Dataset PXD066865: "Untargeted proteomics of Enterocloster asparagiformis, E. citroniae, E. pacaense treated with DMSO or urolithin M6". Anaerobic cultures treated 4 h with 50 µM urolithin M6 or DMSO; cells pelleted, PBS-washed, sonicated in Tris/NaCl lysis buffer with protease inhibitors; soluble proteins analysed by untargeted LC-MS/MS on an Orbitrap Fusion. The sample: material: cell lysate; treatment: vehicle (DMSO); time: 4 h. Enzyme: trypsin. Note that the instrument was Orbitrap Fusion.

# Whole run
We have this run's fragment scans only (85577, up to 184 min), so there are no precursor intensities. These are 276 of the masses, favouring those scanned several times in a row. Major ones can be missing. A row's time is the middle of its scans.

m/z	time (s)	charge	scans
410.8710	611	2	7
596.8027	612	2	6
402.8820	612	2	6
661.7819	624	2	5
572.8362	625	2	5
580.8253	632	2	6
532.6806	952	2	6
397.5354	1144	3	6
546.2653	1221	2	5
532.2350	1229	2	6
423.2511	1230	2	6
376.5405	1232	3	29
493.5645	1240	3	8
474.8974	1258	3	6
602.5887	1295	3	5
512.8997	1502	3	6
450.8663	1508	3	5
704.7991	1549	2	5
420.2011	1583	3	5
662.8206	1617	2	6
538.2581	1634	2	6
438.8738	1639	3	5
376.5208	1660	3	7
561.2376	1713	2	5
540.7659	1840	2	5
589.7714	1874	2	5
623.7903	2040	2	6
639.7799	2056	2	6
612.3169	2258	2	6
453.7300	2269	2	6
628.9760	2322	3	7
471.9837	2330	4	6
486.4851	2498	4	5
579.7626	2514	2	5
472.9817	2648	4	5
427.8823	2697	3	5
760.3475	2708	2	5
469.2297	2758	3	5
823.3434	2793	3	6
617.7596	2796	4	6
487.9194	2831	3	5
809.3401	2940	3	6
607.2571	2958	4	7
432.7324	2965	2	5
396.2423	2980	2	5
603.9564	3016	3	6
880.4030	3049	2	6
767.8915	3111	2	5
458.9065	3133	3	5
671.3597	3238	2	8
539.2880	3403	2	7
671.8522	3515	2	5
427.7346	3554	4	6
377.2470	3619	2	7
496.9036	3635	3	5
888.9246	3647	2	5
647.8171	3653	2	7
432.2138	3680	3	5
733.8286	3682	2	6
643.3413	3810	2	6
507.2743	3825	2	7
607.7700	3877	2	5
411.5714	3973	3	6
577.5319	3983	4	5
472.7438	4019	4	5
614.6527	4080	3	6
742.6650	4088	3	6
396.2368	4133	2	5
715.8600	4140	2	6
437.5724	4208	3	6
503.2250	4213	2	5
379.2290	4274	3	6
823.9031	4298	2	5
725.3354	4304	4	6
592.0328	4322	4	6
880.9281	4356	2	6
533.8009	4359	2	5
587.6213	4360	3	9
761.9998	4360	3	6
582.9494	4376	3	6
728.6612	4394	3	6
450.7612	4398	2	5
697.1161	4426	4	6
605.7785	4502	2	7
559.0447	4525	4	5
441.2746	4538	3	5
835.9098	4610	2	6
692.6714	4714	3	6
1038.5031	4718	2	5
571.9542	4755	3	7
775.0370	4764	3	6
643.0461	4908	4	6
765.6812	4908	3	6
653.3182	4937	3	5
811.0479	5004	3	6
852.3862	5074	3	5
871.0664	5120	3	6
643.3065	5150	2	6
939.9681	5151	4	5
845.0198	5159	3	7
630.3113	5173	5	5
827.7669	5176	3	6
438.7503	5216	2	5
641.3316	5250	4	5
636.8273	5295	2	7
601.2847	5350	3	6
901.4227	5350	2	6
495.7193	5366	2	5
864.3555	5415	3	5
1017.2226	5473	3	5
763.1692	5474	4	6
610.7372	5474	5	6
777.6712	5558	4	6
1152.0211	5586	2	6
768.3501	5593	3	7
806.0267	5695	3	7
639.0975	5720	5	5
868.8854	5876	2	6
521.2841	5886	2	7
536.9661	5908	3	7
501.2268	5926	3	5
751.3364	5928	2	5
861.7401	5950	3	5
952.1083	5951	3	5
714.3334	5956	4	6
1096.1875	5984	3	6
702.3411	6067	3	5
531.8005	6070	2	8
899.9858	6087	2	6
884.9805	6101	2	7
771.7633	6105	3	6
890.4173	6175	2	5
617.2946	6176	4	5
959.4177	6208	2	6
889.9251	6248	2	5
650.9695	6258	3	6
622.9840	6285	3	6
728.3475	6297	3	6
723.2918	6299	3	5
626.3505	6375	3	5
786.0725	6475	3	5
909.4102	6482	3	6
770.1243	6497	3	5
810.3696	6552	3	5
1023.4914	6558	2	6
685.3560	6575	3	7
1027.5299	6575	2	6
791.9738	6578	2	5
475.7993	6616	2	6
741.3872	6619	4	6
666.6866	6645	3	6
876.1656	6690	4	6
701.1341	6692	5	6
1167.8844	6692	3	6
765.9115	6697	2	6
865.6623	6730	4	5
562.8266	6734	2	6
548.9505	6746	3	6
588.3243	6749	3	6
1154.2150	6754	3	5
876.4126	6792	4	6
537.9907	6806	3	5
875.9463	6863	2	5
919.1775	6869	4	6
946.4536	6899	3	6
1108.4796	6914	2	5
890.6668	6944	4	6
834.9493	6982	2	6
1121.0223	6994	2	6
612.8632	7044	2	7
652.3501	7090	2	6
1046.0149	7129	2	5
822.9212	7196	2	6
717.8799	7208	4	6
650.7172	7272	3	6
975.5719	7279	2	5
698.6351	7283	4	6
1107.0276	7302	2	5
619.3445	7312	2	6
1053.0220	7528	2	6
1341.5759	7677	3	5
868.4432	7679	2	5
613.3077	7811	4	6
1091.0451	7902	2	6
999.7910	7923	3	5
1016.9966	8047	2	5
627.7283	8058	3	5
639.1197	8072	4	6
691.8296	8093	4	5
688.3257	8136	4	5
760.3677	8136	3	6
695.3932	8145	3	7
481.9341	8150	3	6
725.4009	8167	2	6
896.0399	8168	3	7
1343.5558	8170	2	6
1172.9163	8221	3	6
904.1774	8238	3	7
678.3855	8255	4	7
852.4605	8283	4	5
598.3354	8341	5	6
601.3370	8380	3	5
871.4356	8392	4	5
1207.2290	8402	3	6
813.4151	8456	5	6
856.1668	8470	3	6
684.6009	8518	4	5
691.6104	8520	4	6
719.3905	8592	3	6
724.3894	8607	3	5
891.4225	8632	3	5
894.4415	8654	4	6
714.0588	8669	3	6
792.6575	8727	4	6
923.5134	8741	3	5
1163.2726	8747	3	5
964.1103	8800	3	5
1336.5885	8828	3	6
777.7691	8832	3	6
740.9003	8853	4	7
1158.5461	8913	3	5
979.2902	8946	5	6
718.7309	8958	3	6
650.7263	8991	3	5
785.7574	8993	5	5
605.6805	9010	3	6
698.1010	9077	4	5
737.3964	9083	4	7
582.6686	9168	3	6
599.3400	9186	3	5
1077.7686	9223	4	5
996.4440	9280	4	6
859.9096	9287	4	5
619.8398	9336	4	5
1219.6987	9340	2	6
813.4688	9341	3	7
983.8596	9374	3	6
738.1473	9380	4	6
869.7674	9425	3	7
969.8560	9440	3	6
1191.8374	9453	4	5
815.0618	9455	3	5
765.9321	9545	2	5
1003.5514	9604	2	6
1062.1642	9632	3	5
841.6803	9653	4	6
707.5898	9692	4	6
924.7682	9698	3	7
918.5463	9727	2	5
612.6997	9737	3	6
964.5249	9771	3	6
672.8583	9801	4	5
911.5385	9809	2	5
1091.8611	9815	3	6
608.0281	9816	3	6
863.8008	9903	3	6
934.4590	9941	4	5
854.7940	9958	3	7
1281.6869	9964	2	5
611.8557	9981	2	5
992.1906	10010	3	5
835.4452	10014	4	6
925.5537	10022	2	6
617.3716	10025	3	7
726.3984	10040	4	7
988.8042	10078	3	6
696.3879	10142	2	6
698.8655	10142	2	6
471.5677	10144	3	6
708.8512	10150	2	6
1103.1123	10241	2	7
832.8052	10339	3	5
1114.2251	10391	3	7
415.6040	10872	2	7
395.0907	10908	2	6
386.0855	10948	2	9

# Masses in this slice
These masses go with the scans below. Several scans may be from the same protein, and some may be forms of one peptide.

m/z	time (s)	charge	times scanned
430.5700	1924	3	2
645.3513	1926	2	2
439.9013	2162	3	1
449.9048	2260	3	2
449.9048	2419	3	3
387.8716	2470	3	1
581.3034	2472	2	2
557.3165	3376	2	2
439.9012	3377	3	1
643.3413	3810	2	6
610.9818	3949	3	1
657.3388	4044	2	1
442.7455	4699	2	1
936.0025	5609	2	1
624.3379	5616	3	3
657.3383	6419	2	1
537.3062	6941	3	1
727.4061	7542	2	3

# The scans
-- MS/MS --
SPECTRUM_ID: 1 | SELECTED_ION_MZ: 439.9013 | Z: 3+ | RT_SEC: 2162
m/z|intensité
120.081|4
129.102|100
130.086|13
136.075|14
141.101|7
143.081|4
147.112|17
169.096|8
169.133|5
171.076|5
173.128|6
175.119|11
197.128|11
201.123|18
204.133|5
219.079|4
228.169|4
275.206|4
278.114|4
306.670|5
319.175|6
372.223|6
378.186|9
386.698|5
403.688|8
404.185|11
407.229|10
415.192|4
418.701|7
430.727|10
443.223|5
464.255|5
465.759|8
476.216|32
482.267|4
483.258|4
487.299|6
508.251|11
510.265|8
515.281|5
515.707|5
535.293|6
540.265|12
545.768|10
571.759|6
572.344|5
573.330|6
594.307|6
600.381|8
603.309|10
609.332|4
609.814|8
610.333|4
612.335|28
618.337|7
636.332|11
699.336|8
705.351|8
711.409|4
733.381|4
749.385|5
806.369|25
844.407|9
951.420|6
Assignments:
- 147.112: y1
- 275.206: y2
- 618.337: y5
- 733.381: y6
- 545.768: y9^2
- 609.814: y10^2
- 228.169: b2
- 129.102: y1-H2O
- 130.086: y1-NH3
- 844.407: y7-H2O
Top hit: VKDLT[+27.9949]DDEVKK (confidence 0.40)

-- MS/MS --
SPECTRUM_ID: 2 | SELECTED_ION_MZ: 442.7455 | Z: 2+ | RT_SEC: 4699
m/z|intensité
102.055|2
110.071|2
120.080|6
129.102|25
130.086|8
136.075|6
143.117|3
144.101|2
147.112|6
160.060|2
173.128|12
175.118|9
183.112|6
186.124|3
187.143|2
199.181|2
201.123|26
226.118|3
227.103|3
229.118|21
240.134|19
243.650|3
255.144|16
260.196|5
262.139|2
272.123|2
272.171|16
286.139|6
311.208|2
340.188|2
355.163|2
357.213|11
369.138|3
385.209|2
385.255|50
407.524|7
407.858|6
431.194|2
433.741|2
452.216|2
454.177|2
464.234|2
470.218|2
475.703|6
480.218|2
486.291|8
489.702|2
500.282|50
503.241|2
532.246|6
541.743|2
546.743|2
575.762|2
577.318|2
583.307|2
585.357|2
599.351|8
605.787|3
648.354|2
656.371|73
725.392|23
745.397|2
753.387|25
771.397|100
Assignments:
- 175.118: y1
- 272.171: y2
- 385.255: y3
- 500.282: y4
- 599.351: y5
- 656.371: y6
- 771.397: y7
- 229.118: b2
- 286.139: b3
- 385.209: b4
- 255.144: y2-NH3
- 753.387: y7-H2O
- 201.123: a2
- 357.213: a4
- 433.741: precursor-H2O^2
- 272.123: S[+27.9949]GV internal
Top hit: IS[+27.9949]GVDLPR (confidence 0.90)

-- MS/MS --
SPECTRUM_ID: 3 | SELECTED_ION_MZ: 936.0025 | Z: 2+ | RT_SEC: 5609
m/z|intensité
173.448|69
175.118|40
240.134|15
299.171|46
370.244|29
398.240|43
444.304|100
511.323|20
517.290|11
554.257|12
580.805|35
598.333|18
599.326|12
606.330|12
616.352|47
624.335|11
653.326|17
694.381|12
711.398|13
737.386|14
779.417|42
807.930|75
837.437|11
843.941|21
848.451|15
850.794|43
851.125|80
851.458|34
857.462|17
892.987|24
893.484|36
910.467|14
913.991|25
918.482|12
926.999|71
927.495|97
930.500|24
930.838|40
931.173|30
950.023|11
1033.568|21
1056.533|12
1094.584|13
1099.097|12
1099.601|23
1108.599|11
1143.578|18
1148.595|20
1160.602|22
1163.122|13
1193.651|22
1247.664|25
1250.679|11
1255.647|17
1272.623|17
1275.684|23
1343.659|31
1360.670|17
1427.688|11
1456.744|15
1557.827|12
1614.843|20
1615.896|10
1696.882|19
Assignments:
- 175.118: y1
- 444.304: y3
- 616.352: y5
- 1160.602: y10
- 580.805: y10^2
- 1360.670: y12
- 737.386: y13^2
- 843.941: y15^2
- 299.171: b3
- 398.240: b4
- 511.323: b5
- 711.398: b7
- 1255.647: b12
- 1427.688: b14
- 1696.882: b16
- 599.326: y5-NH3
- 1056.533: y9-NH3
- 1143.578: y10-NH3
- 1272.623: y11-NH3
- 1343.659: y12-NH3
- 1456.744: y13-NH3
- 694.381: b7-NH3
- 1108.599: b11-H2O
- 370.244: a4
- 926.999: precursor-H2O^2
- 927.495: precursor-NH3^2
Top hit: LANVIAESQTVEGDLRR (confidence 0.99)
Likely co-fragmented peptide: EKPQQAEVIAVGPGGVVDGKEITMQVK [z=3] - y5 606.330, y7 848.451, b8 910.467, y9 1033.568, b10 1094.584, y10 1148.595, b11 1193.651, y11 1247.664, b12 1250.679, y15 1557.827, y16 1614.843

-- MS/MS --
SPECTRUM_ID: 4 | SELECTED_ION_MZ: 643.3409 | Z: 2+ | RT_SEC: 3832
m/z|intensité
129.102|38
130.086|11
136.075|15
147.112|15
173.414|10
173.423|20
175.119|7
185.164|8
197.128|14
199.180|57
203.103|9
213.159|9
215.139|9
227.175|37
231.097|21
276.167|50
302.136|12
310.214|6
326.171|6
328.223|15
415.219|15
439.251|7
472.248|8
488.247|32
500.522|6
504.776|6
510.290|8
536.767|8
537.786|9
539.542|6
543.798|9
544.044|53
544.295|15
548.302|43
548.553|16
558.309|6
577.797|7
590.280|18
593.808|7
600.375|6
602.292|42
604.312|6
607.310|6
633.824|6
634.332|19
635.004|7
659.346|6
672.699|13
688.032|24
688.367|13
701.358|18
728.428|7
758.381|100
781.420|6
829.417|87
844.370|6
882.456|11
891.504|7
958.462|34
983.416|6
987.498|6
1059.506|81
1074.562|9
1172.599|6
Assignments:
- 175.119: y1
- 276.167: y2
- 488.247: y4
- 602.292: y5
- 701.358: y6
- 758.381: y7
- 829.417: y8
- 958.462: y9
- 1059.506: y10
- 1172.599: y11
- 227.175: b2
- 328.223: b3
- 577.797: y11-H2O^2
- 310.214: b3-H2O
- 439.251: b4-H2O
- 510.290: b5-H2O
- 781.420: b8-NH3
- 199.180: a2
- 634.332: precursor-H2O^2
- 197.128: LT-H2O internal
- 203.103: TE-CO internal
- 215.139: LT internal
- 231.097: TE internal
- 302.136: TEA internal
- 415.219: LTEA internal
Top hit: ILTEAGVNPDTR (confidence 0.99)

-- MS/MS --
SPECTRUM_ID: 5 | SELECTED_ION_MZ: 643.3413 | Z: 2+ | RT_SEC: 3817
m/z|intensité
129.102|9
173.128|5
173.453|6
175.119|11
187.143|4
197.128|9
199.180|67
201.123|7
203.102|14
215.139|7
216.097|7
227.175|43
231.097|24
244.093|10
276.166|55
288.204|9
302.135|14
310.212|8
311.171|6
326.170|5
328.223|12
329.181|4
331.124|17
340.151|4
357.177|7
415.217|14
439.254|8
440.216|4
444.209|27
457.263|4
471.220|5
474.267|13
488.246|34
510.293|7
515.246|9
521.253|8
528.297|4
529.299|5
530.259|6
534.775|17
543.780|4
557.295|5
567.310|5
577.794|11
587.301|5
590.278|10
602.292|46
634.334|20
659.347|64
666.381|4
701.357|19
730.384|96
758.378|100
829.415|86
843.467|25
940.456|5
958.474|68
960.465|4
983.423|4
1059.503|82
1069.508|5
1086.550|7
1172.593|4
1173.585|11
The same precursor as scan 4 and at about the same time. The peaks in common include scan 4's y2, y4, y5, y6, y7, y8, y10 and y11.
Assignments:
- 175.119: y1
- 276.166: y2
- 488.246: y4
- 602.292: y5
- 701.357: y6
- 758.378: y7
- 829.415: y8
- 415.217: y8^2
- 1059.503: y10
- 530.259: y10^2
- 1172.593: y11
- 227.175: b2
- 328.223: b3
- 457.263: b4
- 528.297: b5
- 471.220: y4-NH3
- 940.456: y9-H2O
- 521.253: y10-H2O^2
- 577.794: y11-H2O^2
- 310.212: b3-H2O
- 439.254: b4-H2O
- 510.293: b5-H2O
- 567.310: b6-H2O
- 666.381: b7-H2O
- 199.180: a2
- 634.334: precursor-H2O^2
- 187.143: LT-CO internal
- 197.128: LT-H2O internal
- 203.102: TE-CO internal
- 215.139: LT internal
- 231.097: TE internal
- 302.135: TEA internal
- 311.171: VNP internal
- 357.177: EAGV internal
Top hit: ILTEAGVNPDTR (confidence 0.99)

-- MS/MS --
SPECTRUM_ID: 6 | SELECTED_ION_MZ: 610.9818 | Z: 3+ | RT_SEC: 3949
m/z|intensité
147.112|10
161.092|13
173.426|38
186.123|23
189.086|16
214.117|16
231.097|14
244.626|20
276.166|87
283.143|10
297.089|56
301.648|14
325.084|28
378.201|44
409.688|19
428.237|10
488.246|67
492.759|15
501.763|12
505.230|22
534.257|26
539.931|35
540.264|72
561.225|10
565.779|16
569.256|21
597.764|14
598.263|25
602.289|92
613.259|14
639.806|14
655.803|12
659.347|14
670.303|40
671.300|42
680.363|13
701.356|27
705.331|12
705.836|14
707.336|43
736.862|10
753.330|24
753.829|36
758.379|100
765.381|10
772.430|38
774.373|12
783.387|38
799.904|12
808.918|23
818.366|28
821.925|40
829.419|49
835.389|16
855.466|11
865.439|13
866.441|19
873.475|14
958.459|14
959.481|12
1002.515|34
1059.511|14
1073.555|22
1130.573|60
Compared with scan 5, this peptide measures about 545.26 Da heavier. Recurring here: scan 5's y2, y4, y5, y6, y7, y8 and y10. Moved by the same mass: scan 5's b2 to 772.430 (b7 here), b3 to 873.475 (b8 here), b4 to 1002.515 (b9 here), b5 to 1073.555 (b10 here).
Assignments:
- 276.166: y2
- 488.246: y4
- 244.626: y4^2
- 602.289: y5
- 301.648: y5^2
- 701.356: y6
- 758.379: y7
- 829.419: y8
- 958.459: y9
- 1059.511: y10
- 821.925: y15^2
- 865.439: y16^2
- 189.086: b2
- 659.347: b6
- 772.430: b7
- 873.475: b8
- 1002.515: b9
- 501.763: b9^2
- 1073.555: b10
- 1130.573: b11
- 378.201: b7-NH3^2
- 855.466: b8-H2O
- 428.237: b8-H2O^2
- 492.759: b9-H2O^2
- 161.092: a2
- 186.123: VN-CO internal
- 214.117: VN internal
- 231.097: TE internal
Top hit: TSSNRILTEAGVNPDTR (confidence 0.99)

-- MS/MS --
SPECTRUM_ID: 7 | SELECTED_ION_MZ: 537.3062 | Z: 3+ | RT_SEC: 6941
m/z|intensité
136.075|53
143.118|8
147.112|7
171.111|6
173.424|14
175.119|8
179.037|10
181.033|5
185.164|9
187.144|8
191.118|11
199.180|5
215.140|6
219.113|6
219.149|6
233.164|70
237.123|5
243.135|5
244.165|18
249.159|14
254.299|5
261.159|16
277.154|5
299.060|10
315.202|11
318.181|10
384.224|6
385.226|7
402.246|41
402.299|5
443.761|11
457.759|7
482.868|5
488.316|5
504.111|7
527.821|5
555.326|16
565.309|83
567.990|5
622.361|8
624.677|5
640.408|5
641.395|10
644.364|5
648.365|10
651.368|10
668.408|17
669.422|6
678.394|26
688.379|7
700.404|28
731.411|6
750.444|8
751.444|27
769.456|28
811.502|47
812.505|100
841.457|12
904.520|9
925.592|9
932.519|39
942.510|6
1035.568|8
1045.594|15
Assignments:
- 175.119: y1
- 402.246: y4
- 565.309: y5
- 678.394: y6
- 841.457: y7
- 942.510: y8
- 555.326: b5
- 668.408: b6
- 769.456: b7
- 932.519: b8
- 1045.594: b9
- 751.444: b7-H2O
- 457.759: b8-H2O^2
- 904.520: a8
- 136.075: imm Y
Top hit: RVEIGLTYIYGIGR (confidence 0.99)
Likely co-fragmented peptide: FLGLNVLAPK [z=2] - y1 147.112, y2 244.165, b2 261.159, y3 315.202, b3 318.181, y6 641.395, y8 811.502

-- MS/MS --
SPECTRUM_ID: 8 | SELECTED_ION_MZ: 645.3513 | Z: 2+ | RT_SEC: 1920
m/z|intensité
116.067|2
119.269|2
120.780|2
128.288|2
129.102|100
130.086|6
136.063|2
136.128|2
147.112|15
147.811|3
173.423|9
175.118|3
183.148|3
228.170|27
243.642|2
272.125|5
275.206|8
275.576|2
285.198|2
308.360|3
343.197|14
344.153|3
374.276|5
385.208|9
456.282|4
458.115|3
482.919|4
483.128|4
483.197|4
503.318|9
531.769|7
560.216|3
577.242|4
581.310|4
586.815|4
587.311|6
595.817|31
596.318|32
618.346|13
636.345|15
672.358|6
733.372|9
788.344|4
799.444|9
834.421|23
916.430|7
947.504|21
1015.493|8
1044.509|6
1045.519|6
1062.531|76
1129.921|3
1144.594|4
Assignments:
- 147.112: y1
- 275.206: y2
- 374.276: y3
- 503.318: y4
- 618.346: y5
- 733.372: y6
- 834.421: y7
- 947.504: y8
- 1062.531: y9
- 531.769: y9^2
- 595.817: y10^2
- 228.170: b2
- 343.197: b3
- 456.282: b4
- 672.358: b6
- 916.430: b8
- 1015.493: b9
- 129.102: y1-H2O
- 130.086: y1-NH3
- 586.815: y10-H2O^2
- 636.345: precursor-H2O^2
- 596.318: y10^2 13C
Top hit: VKDLTDDEVKK (confidence 0.99)

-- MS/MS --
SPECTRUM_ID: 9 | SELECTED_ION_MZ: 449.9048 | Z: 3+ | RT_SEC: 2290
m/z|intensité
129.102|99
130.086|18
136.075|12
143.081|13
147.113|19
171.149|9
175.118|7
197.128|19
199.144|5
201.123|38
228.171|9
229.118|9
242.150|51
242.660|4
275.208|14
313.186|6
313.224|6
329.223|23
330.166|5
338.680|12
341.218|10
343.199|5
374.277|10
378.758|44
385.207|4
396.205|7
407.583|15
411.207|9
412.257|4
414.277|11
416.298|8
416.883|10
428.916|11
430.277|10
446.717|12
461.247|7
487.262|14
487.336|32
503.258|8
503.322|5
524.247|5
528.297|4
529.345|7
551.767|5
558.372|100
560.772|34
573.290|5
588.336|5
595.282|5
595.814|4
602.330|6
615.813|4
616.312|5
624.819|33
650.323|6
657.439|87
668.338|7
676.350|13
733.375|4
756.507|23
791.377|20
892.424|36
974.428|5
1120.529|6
Assignments: no assignments
Top hit: unassigned

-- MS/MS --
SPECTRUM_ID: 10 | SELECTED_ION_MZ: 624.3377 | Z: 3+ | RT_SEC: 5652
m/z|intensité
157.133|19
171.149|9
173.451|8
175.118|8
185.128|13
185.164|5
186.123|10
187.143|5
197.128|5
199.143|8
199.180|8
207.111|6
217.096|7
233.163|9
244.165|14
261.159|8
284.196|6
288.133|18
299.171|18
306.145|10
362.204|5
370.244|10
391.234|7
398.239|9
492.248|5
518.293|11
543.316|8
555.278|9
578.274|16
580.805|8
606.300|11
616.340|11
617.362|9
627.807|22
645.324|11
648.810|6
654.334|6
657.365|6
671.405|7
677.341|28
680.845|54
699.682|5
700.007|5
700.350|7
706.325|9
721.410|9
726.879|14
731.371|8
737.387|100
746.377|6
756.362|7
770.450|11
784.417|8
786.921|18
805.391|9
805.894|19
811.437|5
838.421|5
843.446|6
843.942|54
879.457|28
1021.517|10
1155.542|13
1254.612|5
Same neutral mass as scan 3, in a different charge state. Recurring here: scan 3's b3, b4, y1, y10^2, y13^2 and y15^2.
Assignments:
- 175.118: y1
- 580.805: y10^2
- 645.324: y11^2
- 680.845: y12^2
- 737.387: y13^2
- 786.921: y14^2
- 843.942: y15^2
- 879.457: y16^2
- 185.128: b2
- 299.171: b3
- 398.239: b4
- 157.133: a2
- 370.244: a4
- 284.196: VIA internal
Top hit: LANVIAESQTVEGDLRR (confidence 0.99)

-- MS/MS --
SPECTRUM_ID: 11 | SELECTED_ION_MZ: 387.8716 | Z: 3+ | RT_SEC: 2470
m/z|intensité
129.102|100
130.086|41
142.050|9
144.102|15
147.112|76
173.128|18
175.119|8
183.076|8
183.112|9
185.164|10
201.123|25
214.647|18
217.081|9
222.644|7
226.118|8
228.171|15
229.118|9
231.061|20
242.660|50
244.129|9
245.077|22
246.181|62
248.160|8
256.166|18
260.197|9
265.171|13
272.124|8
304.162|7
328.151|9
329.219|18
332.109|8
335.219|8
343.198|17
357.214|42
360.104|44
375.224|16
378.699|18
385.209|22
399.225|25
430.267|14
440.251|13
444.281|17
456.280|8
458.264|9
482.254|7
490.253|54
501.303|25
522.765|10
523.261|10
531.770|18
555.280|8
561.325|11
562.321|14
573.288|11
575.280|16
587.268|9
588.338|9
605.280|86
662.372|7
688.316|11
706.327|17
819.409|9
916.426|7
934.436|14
Relative to scan 8, the neutral mass is about 128.10 Da lighter. Recurring here: scan 8's b2, b3, b4, b8 and y1. Shifted by that mass: scan 8's y3 to 246.181 (y2 here), y4 to 375.224 (y3 here), y5 to 490.253 (y4 here), y6 to 605.280 (y5 here), y7 to 706.327 (y6 here).
Assignments:
- 147.112: y1
- 246.181: y2
- 375.224: y3
- 490.253: y4
- 605.280: y5
- 706.327: y6
- 819.409: y7
- 934.436: y8
- 531.770: y9^2
- 228.171: b2
- 343.198: b3
- 456.280: b4
- 916.426: b8
- 129.102: y1-H2O
- 130.086: y1-NH3
- 357.214: y3-H2O
- 587.268: y5-H2O
- 688.316: y6-H2O
- 522.765: y9-H2O^2
- 523.261: y9-NH3^2
- 201.123: DL-CO internal
- 217.081: TD internal
- 229.118: DL internal
- 231.061: DD internal
- 244.129: KD internal
- 245.077: DE internal
- 332.109: TDD internal
- 360.104: DDE internal
- 458.264: KDLT internal
Top hit: VKDLTDDEVK (confidence 0.99)

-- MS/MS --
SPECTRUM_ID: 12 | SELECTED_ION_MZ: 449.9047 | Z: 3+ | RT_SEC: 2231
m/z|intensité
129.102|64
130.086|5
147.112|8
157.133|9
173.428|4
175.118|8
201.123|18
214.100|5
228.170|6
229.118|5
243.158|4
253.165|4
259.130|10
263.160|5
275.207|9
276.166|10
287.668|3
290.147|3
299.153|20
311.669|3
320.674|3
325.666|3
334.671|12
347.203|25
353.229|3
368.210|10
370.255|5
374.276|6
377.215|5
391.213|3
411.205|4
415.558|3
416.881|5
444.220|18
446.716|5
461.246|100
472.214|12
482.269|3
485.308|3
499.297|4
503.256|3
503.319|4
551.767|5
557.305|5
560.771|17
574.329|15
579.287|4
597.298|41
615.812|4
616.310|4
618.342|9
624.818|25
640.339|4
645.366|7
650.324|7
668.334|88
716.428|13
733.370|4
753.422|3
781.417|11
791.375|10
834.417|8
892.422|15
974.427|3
Assignments: no assignments
Top hit: unknown

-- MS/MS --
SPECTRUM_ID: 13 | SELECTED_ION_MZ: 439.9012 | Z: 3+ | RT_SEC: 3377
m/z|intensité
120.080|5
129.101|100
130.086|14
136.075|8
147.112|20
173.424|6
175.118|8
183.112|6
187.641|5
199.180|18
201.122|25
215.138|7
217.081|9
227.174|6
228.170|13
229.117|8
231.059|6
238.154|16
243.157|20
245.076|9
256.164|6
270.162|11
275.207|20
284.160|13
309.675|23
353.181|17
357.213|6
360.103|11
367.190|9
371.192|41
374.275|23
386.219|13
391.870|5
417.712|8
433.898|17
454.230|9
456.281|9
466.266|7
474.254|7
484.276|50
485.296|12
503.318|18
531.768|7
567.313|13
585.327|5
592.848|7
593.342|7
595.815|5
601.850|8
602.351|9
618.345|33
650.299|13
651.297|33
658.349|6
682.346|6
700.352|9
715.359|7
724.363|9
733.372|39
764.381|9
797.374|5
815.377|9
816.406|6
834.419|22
Relative to scan 8, this peptide measures about 27.99 Da heavier. Recurring here: scan 8's y2, y3, y4, y5, y6, y7, y9^2 and y10^2. Shifted by that mass: that scan's b2 to 256.164, b3 to 371.192, b4 to 484.276, b6 to 700.352.
Assignments:
- 147.112: y1
- 275.207: y2
- 374.275: y3
- 187.641: y3^2
- 503.318: y4
- 618.345: y5
- 309.675: y5^2
- 733.372: y6
- 367.190: y6^2
- 834.419: y7
- 417.712: y7^2
- 474.254: y8^2
- 531.768: y9^2
- 595.815: y10^2
- 256.164: b2
- 371.192: b3
- 484.276: b4
- 585.327: b5
- 700.352: b6
- 815.377: b7
- 129.101: y1-H2O
- 130.086: y1-NH3
- 243.157: y4-H2O^2
- 715.359: y6-H2O
- 816.406: y7-H2O
- 238.154: b2-H2O
- 353.181: b3-H2O
- 466.266: b4-H2O
- 567.313: b5-H2O
- 284.160: b5-H2O^2
- 682.346: b6-H2O
- 797.374: b7-H2O
- 228.170: a2
- 456.281: a4
- 433.898: precursor-H2O^3
- 201.122: DL-CO internal
- 215.138: LT internal
- 217.081: TD internal
- 229.117: DL internal
- 231.059: DD internal
- 245.076: DE internal
- 357.213: KDL internal
- 360.103: DDE internal
Top hit: [+27.9949]-VKDLTDDEVKK (confidence 0.90)

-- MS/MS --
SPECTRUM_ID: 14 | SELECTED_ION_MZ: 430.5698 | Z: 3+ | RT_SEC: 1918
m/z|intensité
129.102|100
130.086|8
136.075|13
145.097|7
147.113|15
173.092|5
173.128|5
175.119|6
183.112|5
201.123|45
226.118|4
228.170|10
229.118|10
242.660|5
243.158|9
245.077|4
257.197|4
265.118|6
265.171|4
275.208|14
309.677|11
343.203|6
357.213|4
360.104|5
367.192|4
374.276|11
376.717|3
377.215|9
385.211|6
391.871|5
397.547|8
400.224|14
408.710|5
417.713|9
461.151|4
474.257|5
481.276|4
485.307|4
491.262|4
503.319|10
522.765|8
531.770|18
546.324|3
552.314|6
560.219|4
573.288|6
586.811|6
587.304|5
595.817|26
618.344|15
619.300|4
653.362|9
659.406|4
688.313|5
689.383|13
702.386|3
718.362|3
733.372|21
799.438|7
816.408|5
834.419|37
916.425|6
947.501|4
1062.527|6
Same neutral mass as scan 8, in a different charge state and at about the same time. Recurring here: that scan's y4, y5, y6, y7, y8, y9, y9^2 and y10^2.
Assignments:
- 147.113: y1
- 275.208: y2
- 374.276: y3
- 503.319: y4
- 618.344: y5
- 309.677: y5^2
- 733.372: y6
- 367.192: y6^2
- 834.419: y7
- 417.713: y7^2
- 947.501: y8
- 474.257: y8^2
- 1062.527: y9
- 531.770: y9^2
- 595.817: y10^2
- 397.547: y10^3
- 228.170: b2
- 916.425: b8
- 129.102: y1-H2O
- 130.086: y1-NH3
- 257.197: y2-H2O
- 485.307: y4-H2O
- 243.158: y4-H2O^2
- 816.408: y7-H2O
- 408.710: y7-H2O^2
- 522.765: y9-H2O^2
- 586.811: y10-H2O^2
- 587.304: y10-NH3^2
- 201.123: DL-CO internal
- 229.118: DL internal
- 245.077: DE internal
- 357.213: KDL internal
- 360.104: DDE internal
- 461.151: TDDE internal
Top hit: VKDLTDDEVKK (confidence 0.99)

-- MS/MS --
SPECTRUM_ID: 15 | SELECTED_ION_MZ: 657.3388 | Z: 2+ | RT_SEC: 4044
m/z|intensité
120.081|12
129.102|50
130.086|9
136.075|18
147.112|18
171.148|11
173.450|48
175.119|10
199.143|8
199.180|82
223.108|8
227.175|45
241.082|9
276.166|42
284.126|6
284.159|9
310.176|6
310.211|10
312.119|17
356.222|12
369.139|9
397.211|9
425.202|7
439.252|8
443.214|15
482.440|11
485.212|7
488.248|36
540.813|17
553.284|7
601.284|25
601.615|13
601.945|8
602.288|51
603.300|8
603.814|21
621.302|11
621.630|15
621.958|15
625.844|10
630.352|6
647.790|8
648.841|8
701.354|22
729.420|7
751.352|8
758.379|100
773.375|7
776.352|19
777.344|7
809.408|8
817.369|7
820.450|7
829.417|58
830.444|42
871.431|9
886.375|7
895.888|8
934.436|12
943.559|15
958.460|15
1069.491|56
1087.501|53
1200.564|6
Compared with scan 5, this peptide measures about 27.99 Da heavier. Recurring here: scan 5's b2, y1, y2, y4, y5, y6, y7 and y8. Shifted by that mass: scan 5's b3 to 356.222, y10 to 1087.501.
Assignments:
- 175.119: y1
- 276.166: y2
- 488.248: y4
- 602.288: y5
- 701.354: y6
- 758.379: y7
- 829.417: y8
- 958.460: y9
- 1087.501: y10
- 227.175: b2
- 356.222: b3
- 1069.491: y10-H2O
- 809.408: b8-NH3
- 199.180: a2
- 443.214: LT[+27.9949]EA internal
Top hit: ILT[+27.9949]EAGVNPDTR (confidence 0.90)

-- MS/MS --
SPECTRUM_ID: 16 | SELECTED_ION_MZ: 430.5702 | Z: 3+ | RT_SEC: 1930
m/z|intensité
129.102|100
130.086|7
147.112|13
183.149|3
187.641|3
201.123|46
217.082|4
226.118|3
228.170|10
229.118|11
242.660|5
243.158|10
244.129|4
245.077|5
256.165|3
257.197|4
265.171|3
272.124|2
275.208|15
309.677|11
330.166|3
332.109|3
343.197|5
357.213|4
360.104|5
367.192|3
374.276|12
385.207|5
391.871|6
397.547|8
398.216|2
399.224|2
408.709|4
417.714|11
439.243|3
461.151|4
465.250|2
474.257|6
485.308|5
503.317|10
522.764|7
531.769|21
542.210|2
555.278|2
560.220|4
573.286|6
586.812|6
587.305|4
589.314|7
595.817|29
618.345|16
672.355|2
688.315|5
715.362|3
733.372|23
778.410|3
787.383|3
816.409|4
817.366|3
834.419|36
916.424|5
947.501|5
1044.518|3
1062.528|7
The same neutral mass as scan 8, at another charge and at about the same time. Shared peaks include that scan's y4, y5, y6, y7, y8, y9, y9^2 and y10^2.
Assignments:
- 147.112: y1
- 275.208: y2
- 374.276: y3
- 187.641: y3^2
- 503.317: y4
- 618.345: y5
- 309.677: y5^2
- 733.372: y6
- 367.192: y6^2
- 834.419: y7
- 417.714: y7^2
- 947.501: y8
- 474.257: y8^2
- 1062.528: y9
- 531.769: y9^2
- 595.817: y10^2
- 397.547: y10^3
- 228.170: b2
- 343.197: b3
- 672.355: b6
- 787.383: b7
- 916.424: b8
- 129.102: y1-H2O
- 130.086: y1-NH3
- 257.197: y2-H2O
- 485.308: y4-H2O
- 243.158: y4-H2O^2
- 715.362: y6-H2O
- 816.409: y7-H2O
- 408.709: y7-H2O^2
- 465.250: y8-H2O^2
- 1044.518: y9-H2O
- 522.764: y9-H2O^2
- 586.812: y10-H2O^2
- 587.305: y10-NH3^2
- 201.123: DL-CO internal
- 217.082: TD internal
- 229.118: DL internal
- 244.129: KD internal
- 245.077: DE internal
- 330.166: DLT internal
- 332.109: TDD internal
- 357.213: KDL internal
- 360.104: DDE internal
- 461.151: TDDE internal
Top hit: VKDLTDDEVKK (confidence 0.99)

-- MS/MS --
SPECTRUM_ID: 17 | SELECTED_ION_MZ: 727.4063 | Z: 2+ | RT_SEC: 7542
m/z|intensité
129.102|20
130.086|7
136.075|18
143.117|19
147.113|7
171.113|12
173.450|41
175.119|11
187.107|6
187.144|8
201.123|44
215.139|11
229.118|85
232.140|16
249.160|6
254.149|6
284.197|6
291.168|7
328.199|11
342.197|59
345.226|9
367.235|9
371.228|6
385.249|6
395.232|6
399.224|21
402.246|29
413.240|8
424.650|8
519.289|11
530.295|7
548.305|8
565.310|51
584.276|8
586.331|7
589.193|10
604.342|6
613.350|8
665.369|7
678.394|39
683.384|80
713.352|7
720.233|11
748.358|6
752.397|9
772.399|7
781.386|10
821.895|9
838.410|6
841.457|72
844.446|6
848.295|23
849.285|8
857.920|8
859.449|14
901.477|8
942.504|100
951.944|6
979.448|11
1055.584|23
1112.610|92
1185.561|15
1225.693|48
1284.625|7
Compared with scan 7, the neutral mass is about 156.10 Da lighter. The peaks in common include that scan's y1, y4, y5, y6, y7 and y8. Moved by the same mass: that scan's b5 to 399.224 (b4 here), b7 to 613.350 (b6 here).
Assignments:
- 175.119: y1
- 232.140: y2
- 345.226: y3
- 402.246: y4
- 565.310: y5
- 678.394: y6
- 841.457: y7
- 942.504: y8
- 1055.584: y9
- 1112.610: y10
- 1225.693: y11
- 229.118: b2
- 399.224: b4
- 613.350: b6
- 328.199: y3-NH3
- 519.289: y9-H2O^2
- 604.342: y11-H2O^2
- 201.123: a2
- 371.228: a4
- 143.117: IG-CO internal
- 171.113: IG internal
- 187.144: LT-CO internal
- 215.139: LT internal
- 284.197: IGL internal
- 413.240: EIGL internal
- 136.075: imm Y
Top hit: VEIGLTYIYGIGR (confidence 0.99)

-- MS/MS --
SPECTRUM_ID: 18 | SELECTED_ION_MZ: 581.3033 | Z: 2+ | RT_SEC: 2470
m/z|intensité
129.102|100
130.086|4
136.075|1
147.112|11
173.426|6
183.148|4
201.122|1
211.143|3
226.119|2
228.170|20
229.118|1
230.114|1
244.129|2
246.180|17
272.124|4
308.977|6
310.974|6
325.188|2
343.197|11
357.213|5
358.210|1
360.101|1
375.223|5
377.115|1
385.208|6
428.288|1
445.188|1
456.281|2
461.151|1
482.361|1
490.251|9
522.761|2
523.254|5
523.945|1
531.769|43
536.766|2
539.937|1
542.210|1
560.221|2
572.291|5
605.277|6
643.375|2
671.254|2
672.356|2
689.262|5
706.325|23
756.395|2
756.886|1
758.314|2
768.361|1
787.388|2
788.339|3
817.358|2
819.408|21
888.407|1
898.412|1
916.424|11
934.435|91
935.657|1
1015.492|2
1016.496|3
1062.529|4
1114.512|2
The same neutral mass as scan 11, at another charge and at about the same time. Recurring here: that scan's y2, y3, y4, y5, y6, y7, y8 and y9^2.
Assignments:
- 147.112: y1
- 246.180: y2
- 375.223: y3
- 490.251: y4
- 605.277: y5
- 706.325: y6
- 819.408: y7
- 934.435: y8
- 1062.529: y9
- 531.769: y9^2
- 228.170: b2
- 343.197: b3
- 456.281: b4
- 672.356: b6
- 787.388: b7
- 916.424: b8
- 1015.492: b9
- 129.102: y1-H2O
- 130.086: y1-NH3
- 357.213: y3-H2O
- 522.761: y9-H2O^2
- 523.254: y9-NH3^2
- 211.143: b2-NH3
- 325.188: b3-H2O
- 898.412: b8-H2O
- 428.288: a4
- 201.122: DL-CO internal
- 229.118: DL internal
- 244.129: KD internal
- 360.101: DDE internal
- 445.188: DLTD internal
- 461.151: TDDE internal
- 1016.496: b9 13C
Top hit: VKDLTDDEVK (confidence 0.99)

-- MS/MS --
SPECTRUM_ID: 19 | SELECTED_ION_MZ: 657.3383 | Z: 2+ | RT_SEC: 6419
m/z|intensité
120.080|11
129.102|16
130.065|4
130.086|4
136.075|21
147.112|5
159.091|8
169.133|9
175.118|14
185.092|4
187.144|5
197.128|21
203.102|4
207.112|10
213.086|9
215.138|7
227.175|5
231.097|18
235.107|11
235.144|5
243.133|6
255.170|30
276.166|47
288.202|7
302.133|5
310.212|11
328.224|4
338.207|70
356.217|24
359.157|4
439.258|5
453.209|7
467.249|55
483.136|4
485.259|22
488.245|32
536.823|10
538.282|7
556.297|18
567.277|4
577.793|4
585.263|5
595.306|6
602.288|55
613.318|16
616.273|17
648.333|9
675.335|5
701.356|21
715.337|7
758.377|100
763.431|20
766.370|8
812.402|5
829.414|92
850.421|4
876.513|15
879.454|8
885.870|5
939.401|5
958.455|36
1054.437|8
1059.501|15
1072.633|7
The same precursor as scan 15, but 40 min later. A modification may sit on another residue here, which would move the fragments between the two sites. Shared peaks include that scan's y1, y2, y4, y5, y6, y7, y8 and y9.
Assignments:
- 175.118: y1
- 276.166: y2
- 488.245: y4
- 602.288: y5
- 701.356: y6
- 758.377: y7
- 829.414: y8
- 958.455: y9
- 1059.501: y10
- 255.170: b2
- 356.217: b3
- 485.259: b4
- 556.297: b5
- 613.318: b6
- 585.263: y5-NH3
- 577.793: y11-H2O^2
- 338.207: b3-H2O
- 467.249: b4-H2O
- 538.282: b5-H2O
- 595.306: b6-H2O
- 227.175: a2
- 328.224: a3
- 648.333: precursor-H2O^2
- 185.092: PD-CO internal
- 187.144: LT-CO internal
- 197.128: LT-H2O internal
- 203.102: TE-CO internal
- 213.086: PD internal
- 215.138: LT internal
- 231.097: TE internal
- 302.133: TEA internal
- 359.157: TEAG internal
Top hit: [+27.9949]-ILTEAGVNPDTR (confidence 0.90)

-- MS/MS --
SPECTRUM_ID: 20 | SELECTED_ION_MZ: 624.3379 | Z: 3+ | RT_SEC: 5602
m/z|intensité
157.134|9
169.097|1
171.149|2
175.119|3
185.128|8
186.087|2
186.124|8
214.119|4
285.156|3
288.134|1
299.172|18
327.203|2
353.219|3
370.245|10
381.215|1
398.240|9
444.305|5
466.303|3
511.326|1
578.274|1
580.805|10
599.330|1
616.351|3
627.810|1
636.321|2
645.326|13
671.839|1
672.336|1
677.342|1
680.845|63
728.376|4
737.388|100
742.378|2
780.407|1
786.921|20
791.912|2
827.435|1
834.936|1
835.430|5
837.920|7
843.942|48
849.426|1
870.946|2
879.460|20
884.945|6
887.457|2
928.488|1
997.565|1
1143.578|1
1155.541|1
Same precursor as scan 10. Shared peaks include that scan's y1, y10^2, y11^2, y12^2, y13^2, y14^2, y15^2 and y16^2.
Assignments:
- 175.119: y1
- 444.305: y3
- 616.351: y5
- 580.805: y10^2
- 645.326: y11^2
- 680.845: y12^2
- 737.388: y13^2
- 786.921: y14^2
- 843.942: y15^2
- 879.460: y16^2
- 185.128: b2
- 299.172: b3
- 398.240: b4
- 511.326: b5
- 599.330: y5-NH3
- 728.376: y6-NH3
- 827.435: y7-NH3
- 928.488: y8-NH3
- 1143.578: y10-NH3
- 636.321: y11-H2O^2
- 671.839: y12-H2O^2
- 672.336: y12-NH3^2
- 834.936: y15-H2O^2
- 835.430: y15-NH3^2
- 870.946: y16-NH3^2
- 381.215: b4-NH3
- 157.134: a2
- 370.245: a4
- 186.087: AN internal
- 186.124: NV-CO internal
- 214.119: NV internal
- 285.156: ANV internal
- 327.203: NVI internal
Top hit: LANVIAESQTVEGDLRR (confidence 0.99)

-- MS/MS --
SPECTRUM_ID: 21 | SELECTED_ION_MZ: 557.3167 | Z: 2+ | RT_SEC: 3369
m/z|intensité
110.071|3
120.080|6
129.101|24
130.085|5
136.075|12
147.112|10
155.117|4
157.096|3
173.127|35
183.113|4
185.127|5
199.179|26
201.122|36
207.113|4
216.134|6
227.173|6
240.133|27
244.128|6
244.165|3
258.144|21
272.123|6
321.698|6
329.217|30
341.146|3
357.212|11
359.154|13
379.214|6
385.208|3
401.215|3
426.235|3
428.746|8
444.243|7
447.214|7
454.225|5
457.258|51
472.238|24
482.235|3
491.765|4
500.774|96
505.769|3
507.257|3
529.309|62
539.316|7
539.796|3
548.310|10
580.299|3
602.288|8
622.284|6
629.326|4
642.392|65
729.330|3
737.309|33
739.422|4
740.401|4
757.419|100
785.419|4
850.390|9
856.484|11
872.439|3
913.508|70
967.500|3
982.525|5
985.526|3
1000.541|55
Assignments:
- 147.112: y1
- 529.309: y4
- 642.392: y5
- 321.698: y5^2
- 757.419: y6
- 379.214: y6^2
- 856.484: y7
- 428.746: y7^2
- 913.508: y8
- 457.258: y8^2
- 1000.541: y9
- 500.774: y9^2
- 201.122: b2
- 258.144: b3
- 357.212: b4
- 472.238: b5
- 129.101: y1-H2O
- 130.085: y1-NH3
- 982.525: y9-H2O
- 491.765: y9-H2O^2
- 183.113: b2-H2O
- 240.133: b3-H2O
- 454.225: b5-H2O
- 173.127: a2
- 329.217: a4
- 444.243: a5
- 548.310: precursor-H2O^2
- 157.096: GV internal
- 244.128: SGV internal
- 272.123: GVD internal
- 359.154: SGVD internal
- 385.208: GVDL internal
Top hit: ISGVDLPREK (confidence 0.99)

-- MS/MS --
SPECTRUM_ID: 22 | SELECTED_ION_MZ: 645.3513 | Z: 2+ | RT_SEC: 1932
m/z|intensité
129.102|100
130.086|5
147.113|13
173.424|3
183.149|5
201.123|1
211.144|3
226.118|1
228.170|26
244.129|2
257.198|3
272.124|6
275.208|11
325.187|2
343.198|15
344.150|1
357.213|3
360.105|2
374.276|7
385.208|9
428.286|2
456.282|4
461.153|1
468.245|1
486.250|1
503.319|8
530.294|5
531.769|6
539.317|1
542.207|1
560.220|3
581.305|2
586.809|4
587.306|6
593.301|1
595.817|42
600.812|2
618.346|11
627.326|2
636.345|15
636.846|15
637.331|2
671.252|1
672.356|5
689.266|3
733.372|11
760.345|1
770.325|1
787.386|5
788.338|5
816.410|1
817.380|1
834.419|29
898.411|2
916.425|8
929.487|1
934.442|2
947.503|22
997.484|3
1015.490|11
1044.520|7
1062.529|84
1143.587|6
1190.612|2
Same precursor as scan 8 and at about the same time. Shared peaks include that scan's y4, y5, y6, y7, y8, y9, y9^2 and y10^2.
Assignments:
- 147.113: y1
- 275.208: y2
- 374.276: y3
- 503.319: y4
- 618.346: y5
- 733.372: y6
- 834.419: y7
- 947.503: y8
- 1062.529: y9
- 531.769: y9^2
- 595.817: y10^2
- 228.170: b2
- 343.198: b3
- 456.282: b4
- 672.356: b6
- 787.386: b7
- 916.425: b8
- 1015.490: b9
- 1143.587: b10
- 129.102: y1-H2O
- 130.086: y1-NH3
- 257.198: y2-H2O
- 816.410: y7-H2O
- 929.487: y8-H2O
- 1044.520: y9-H2O
- 586.809: y10-H2O^2
- 587.306: y10-NH3^2
- 211.144: b2-NH3
- 325.187: b3-H2O
- 539.317: b5-H2O
- 898.411: b8-H2O
- 997.484: b9-H2O
- 428.286: a4
- 636.345: precursor-H2O^2
- 244.129: KD internal
- 357.213: KDL internal
- 360.105: DDE internal
- 461.153: TDDE internal
- 636.846: precursor-H2O^2 13C
Top hit: VKDLTDDEVKK (confidence 0.99)

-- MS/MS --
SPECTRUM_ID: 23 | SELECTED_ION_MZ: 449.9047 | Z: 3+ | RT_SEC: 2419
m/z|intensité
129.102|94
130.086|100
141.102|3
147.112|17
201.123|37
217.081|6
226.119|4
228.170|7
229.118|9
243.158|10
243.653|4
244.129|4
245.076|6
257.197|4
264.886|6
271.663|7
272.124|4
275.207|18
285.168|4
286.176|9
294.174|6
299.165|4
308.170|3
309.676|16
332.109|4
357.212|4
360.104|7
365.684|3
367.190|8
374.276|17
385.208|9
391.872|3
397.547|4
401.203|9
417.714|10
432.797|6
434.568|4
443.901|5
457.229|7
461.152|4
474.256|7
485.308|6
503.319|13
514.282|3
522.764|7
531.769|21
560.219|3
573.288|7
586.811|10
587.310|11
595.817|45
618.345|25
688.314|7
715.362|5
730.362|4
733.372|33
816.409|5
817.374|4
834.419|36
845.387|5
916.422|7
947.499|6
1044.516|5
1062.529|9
Assignments:
- 147.112: y1
- 275.207: y2
- 374.276: y3
- 503.319: y4
- 618.345: y5
- 309.676: y5^2
- 733.372: y6
- 367.190: y6^2
- 834.419: y7
- 417.714: y7^2
- 947.499: y8
- 474.256: y8^2
- 1062.529: y9
- 531.769: y9^2
- 286.176: b2
- 401.203: b3
- 514.282: b4
- 308.170: b5^2
- 730.362: b6
- 365.684: b6^2
- 845.387: b7
- 129.102: y1-H2O
- 130.086: y1-NH3
- 257.197: y2-H2O
- 485.308: y4-H2O
- 243.158: y4-H2O^2
- 715.362: y6-H2O
- 816.409: y7-H2O
- 1044.516: y9-H2O
- 522.764: y9-H2O^2
- 299.165: b5-H2O^2
- 443.901: precursor-H2O^3
- 201.123: DL-CO internal
- 217.081: TD internal
- 228.170: VK internal
- 229.118: DL internal
- 245.076: DE internal
- 332.109: TDD internal
- 357.212: EVK internal
- 360.104: DDE internal
- 461.152: TDDE internal
Top hit: VK[+58.0055]DLTDDEVKK (confidence 0.45)

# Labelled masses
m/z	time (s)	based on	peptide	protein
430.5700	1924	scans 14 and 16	VKDLTDDEVKK	rpsM
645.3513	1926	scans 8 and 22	VKDLTDDEVKK	rpsM
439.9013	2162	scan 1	VKDLT[+27.9949]DDEVKK (only a guess)	rpsM, if the peptide is right
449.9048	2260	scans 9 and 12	unknown	-
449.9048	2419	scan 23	VK[+58.0055]DLTDDEVKK (only a guess)	rpsM, if the peptide is right
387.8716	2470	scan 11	VKDLTDDEVK	rpsM
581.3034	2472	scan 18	VKDLTDDEVK	rpsM
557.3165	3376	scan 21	ISGVDLPREK	rpsM
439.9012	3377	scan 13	[+27.9949]-VKDLTDDEVKK	rpsM
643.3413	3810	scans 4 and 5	ILTEAGVNPDTR	rpsM
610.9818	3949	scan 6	TSSNRILTEAGVNPDTR	rpsM
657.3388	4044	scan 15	ILT[+27.9949]EAGVNPDTR	rpsM
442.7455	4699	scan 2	IS[+27.9949]GVDLPR	rpsM
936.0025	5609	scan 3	LANVIAESQTVEGDLRR	a variant or close relative of rpsM
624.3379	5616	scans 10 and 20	LANVIAESQTVEGDLRR	a variant or close relative of rpsM
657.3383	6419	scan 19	[+27.9949]-ILTEAGVNPDTR	rpsM
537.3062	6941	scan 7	RVEIGLTYIYGIGR	rpsM
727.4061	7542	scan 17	VEIGLTYIYGIGR	rpsM

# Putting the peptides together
- Scans 2, 3, 4, 5, 6, 7, 8, 10, 11, 13, 14, 15, 16, 17, 18, 19, 20, 21 and 22: 9 peptides of Small ribosomal subunit protein uS13 (rpsM, A0ABV1D8Q8, Enterocloster hominis) or of its close relatives. Scans 1 and 23 may belong here too.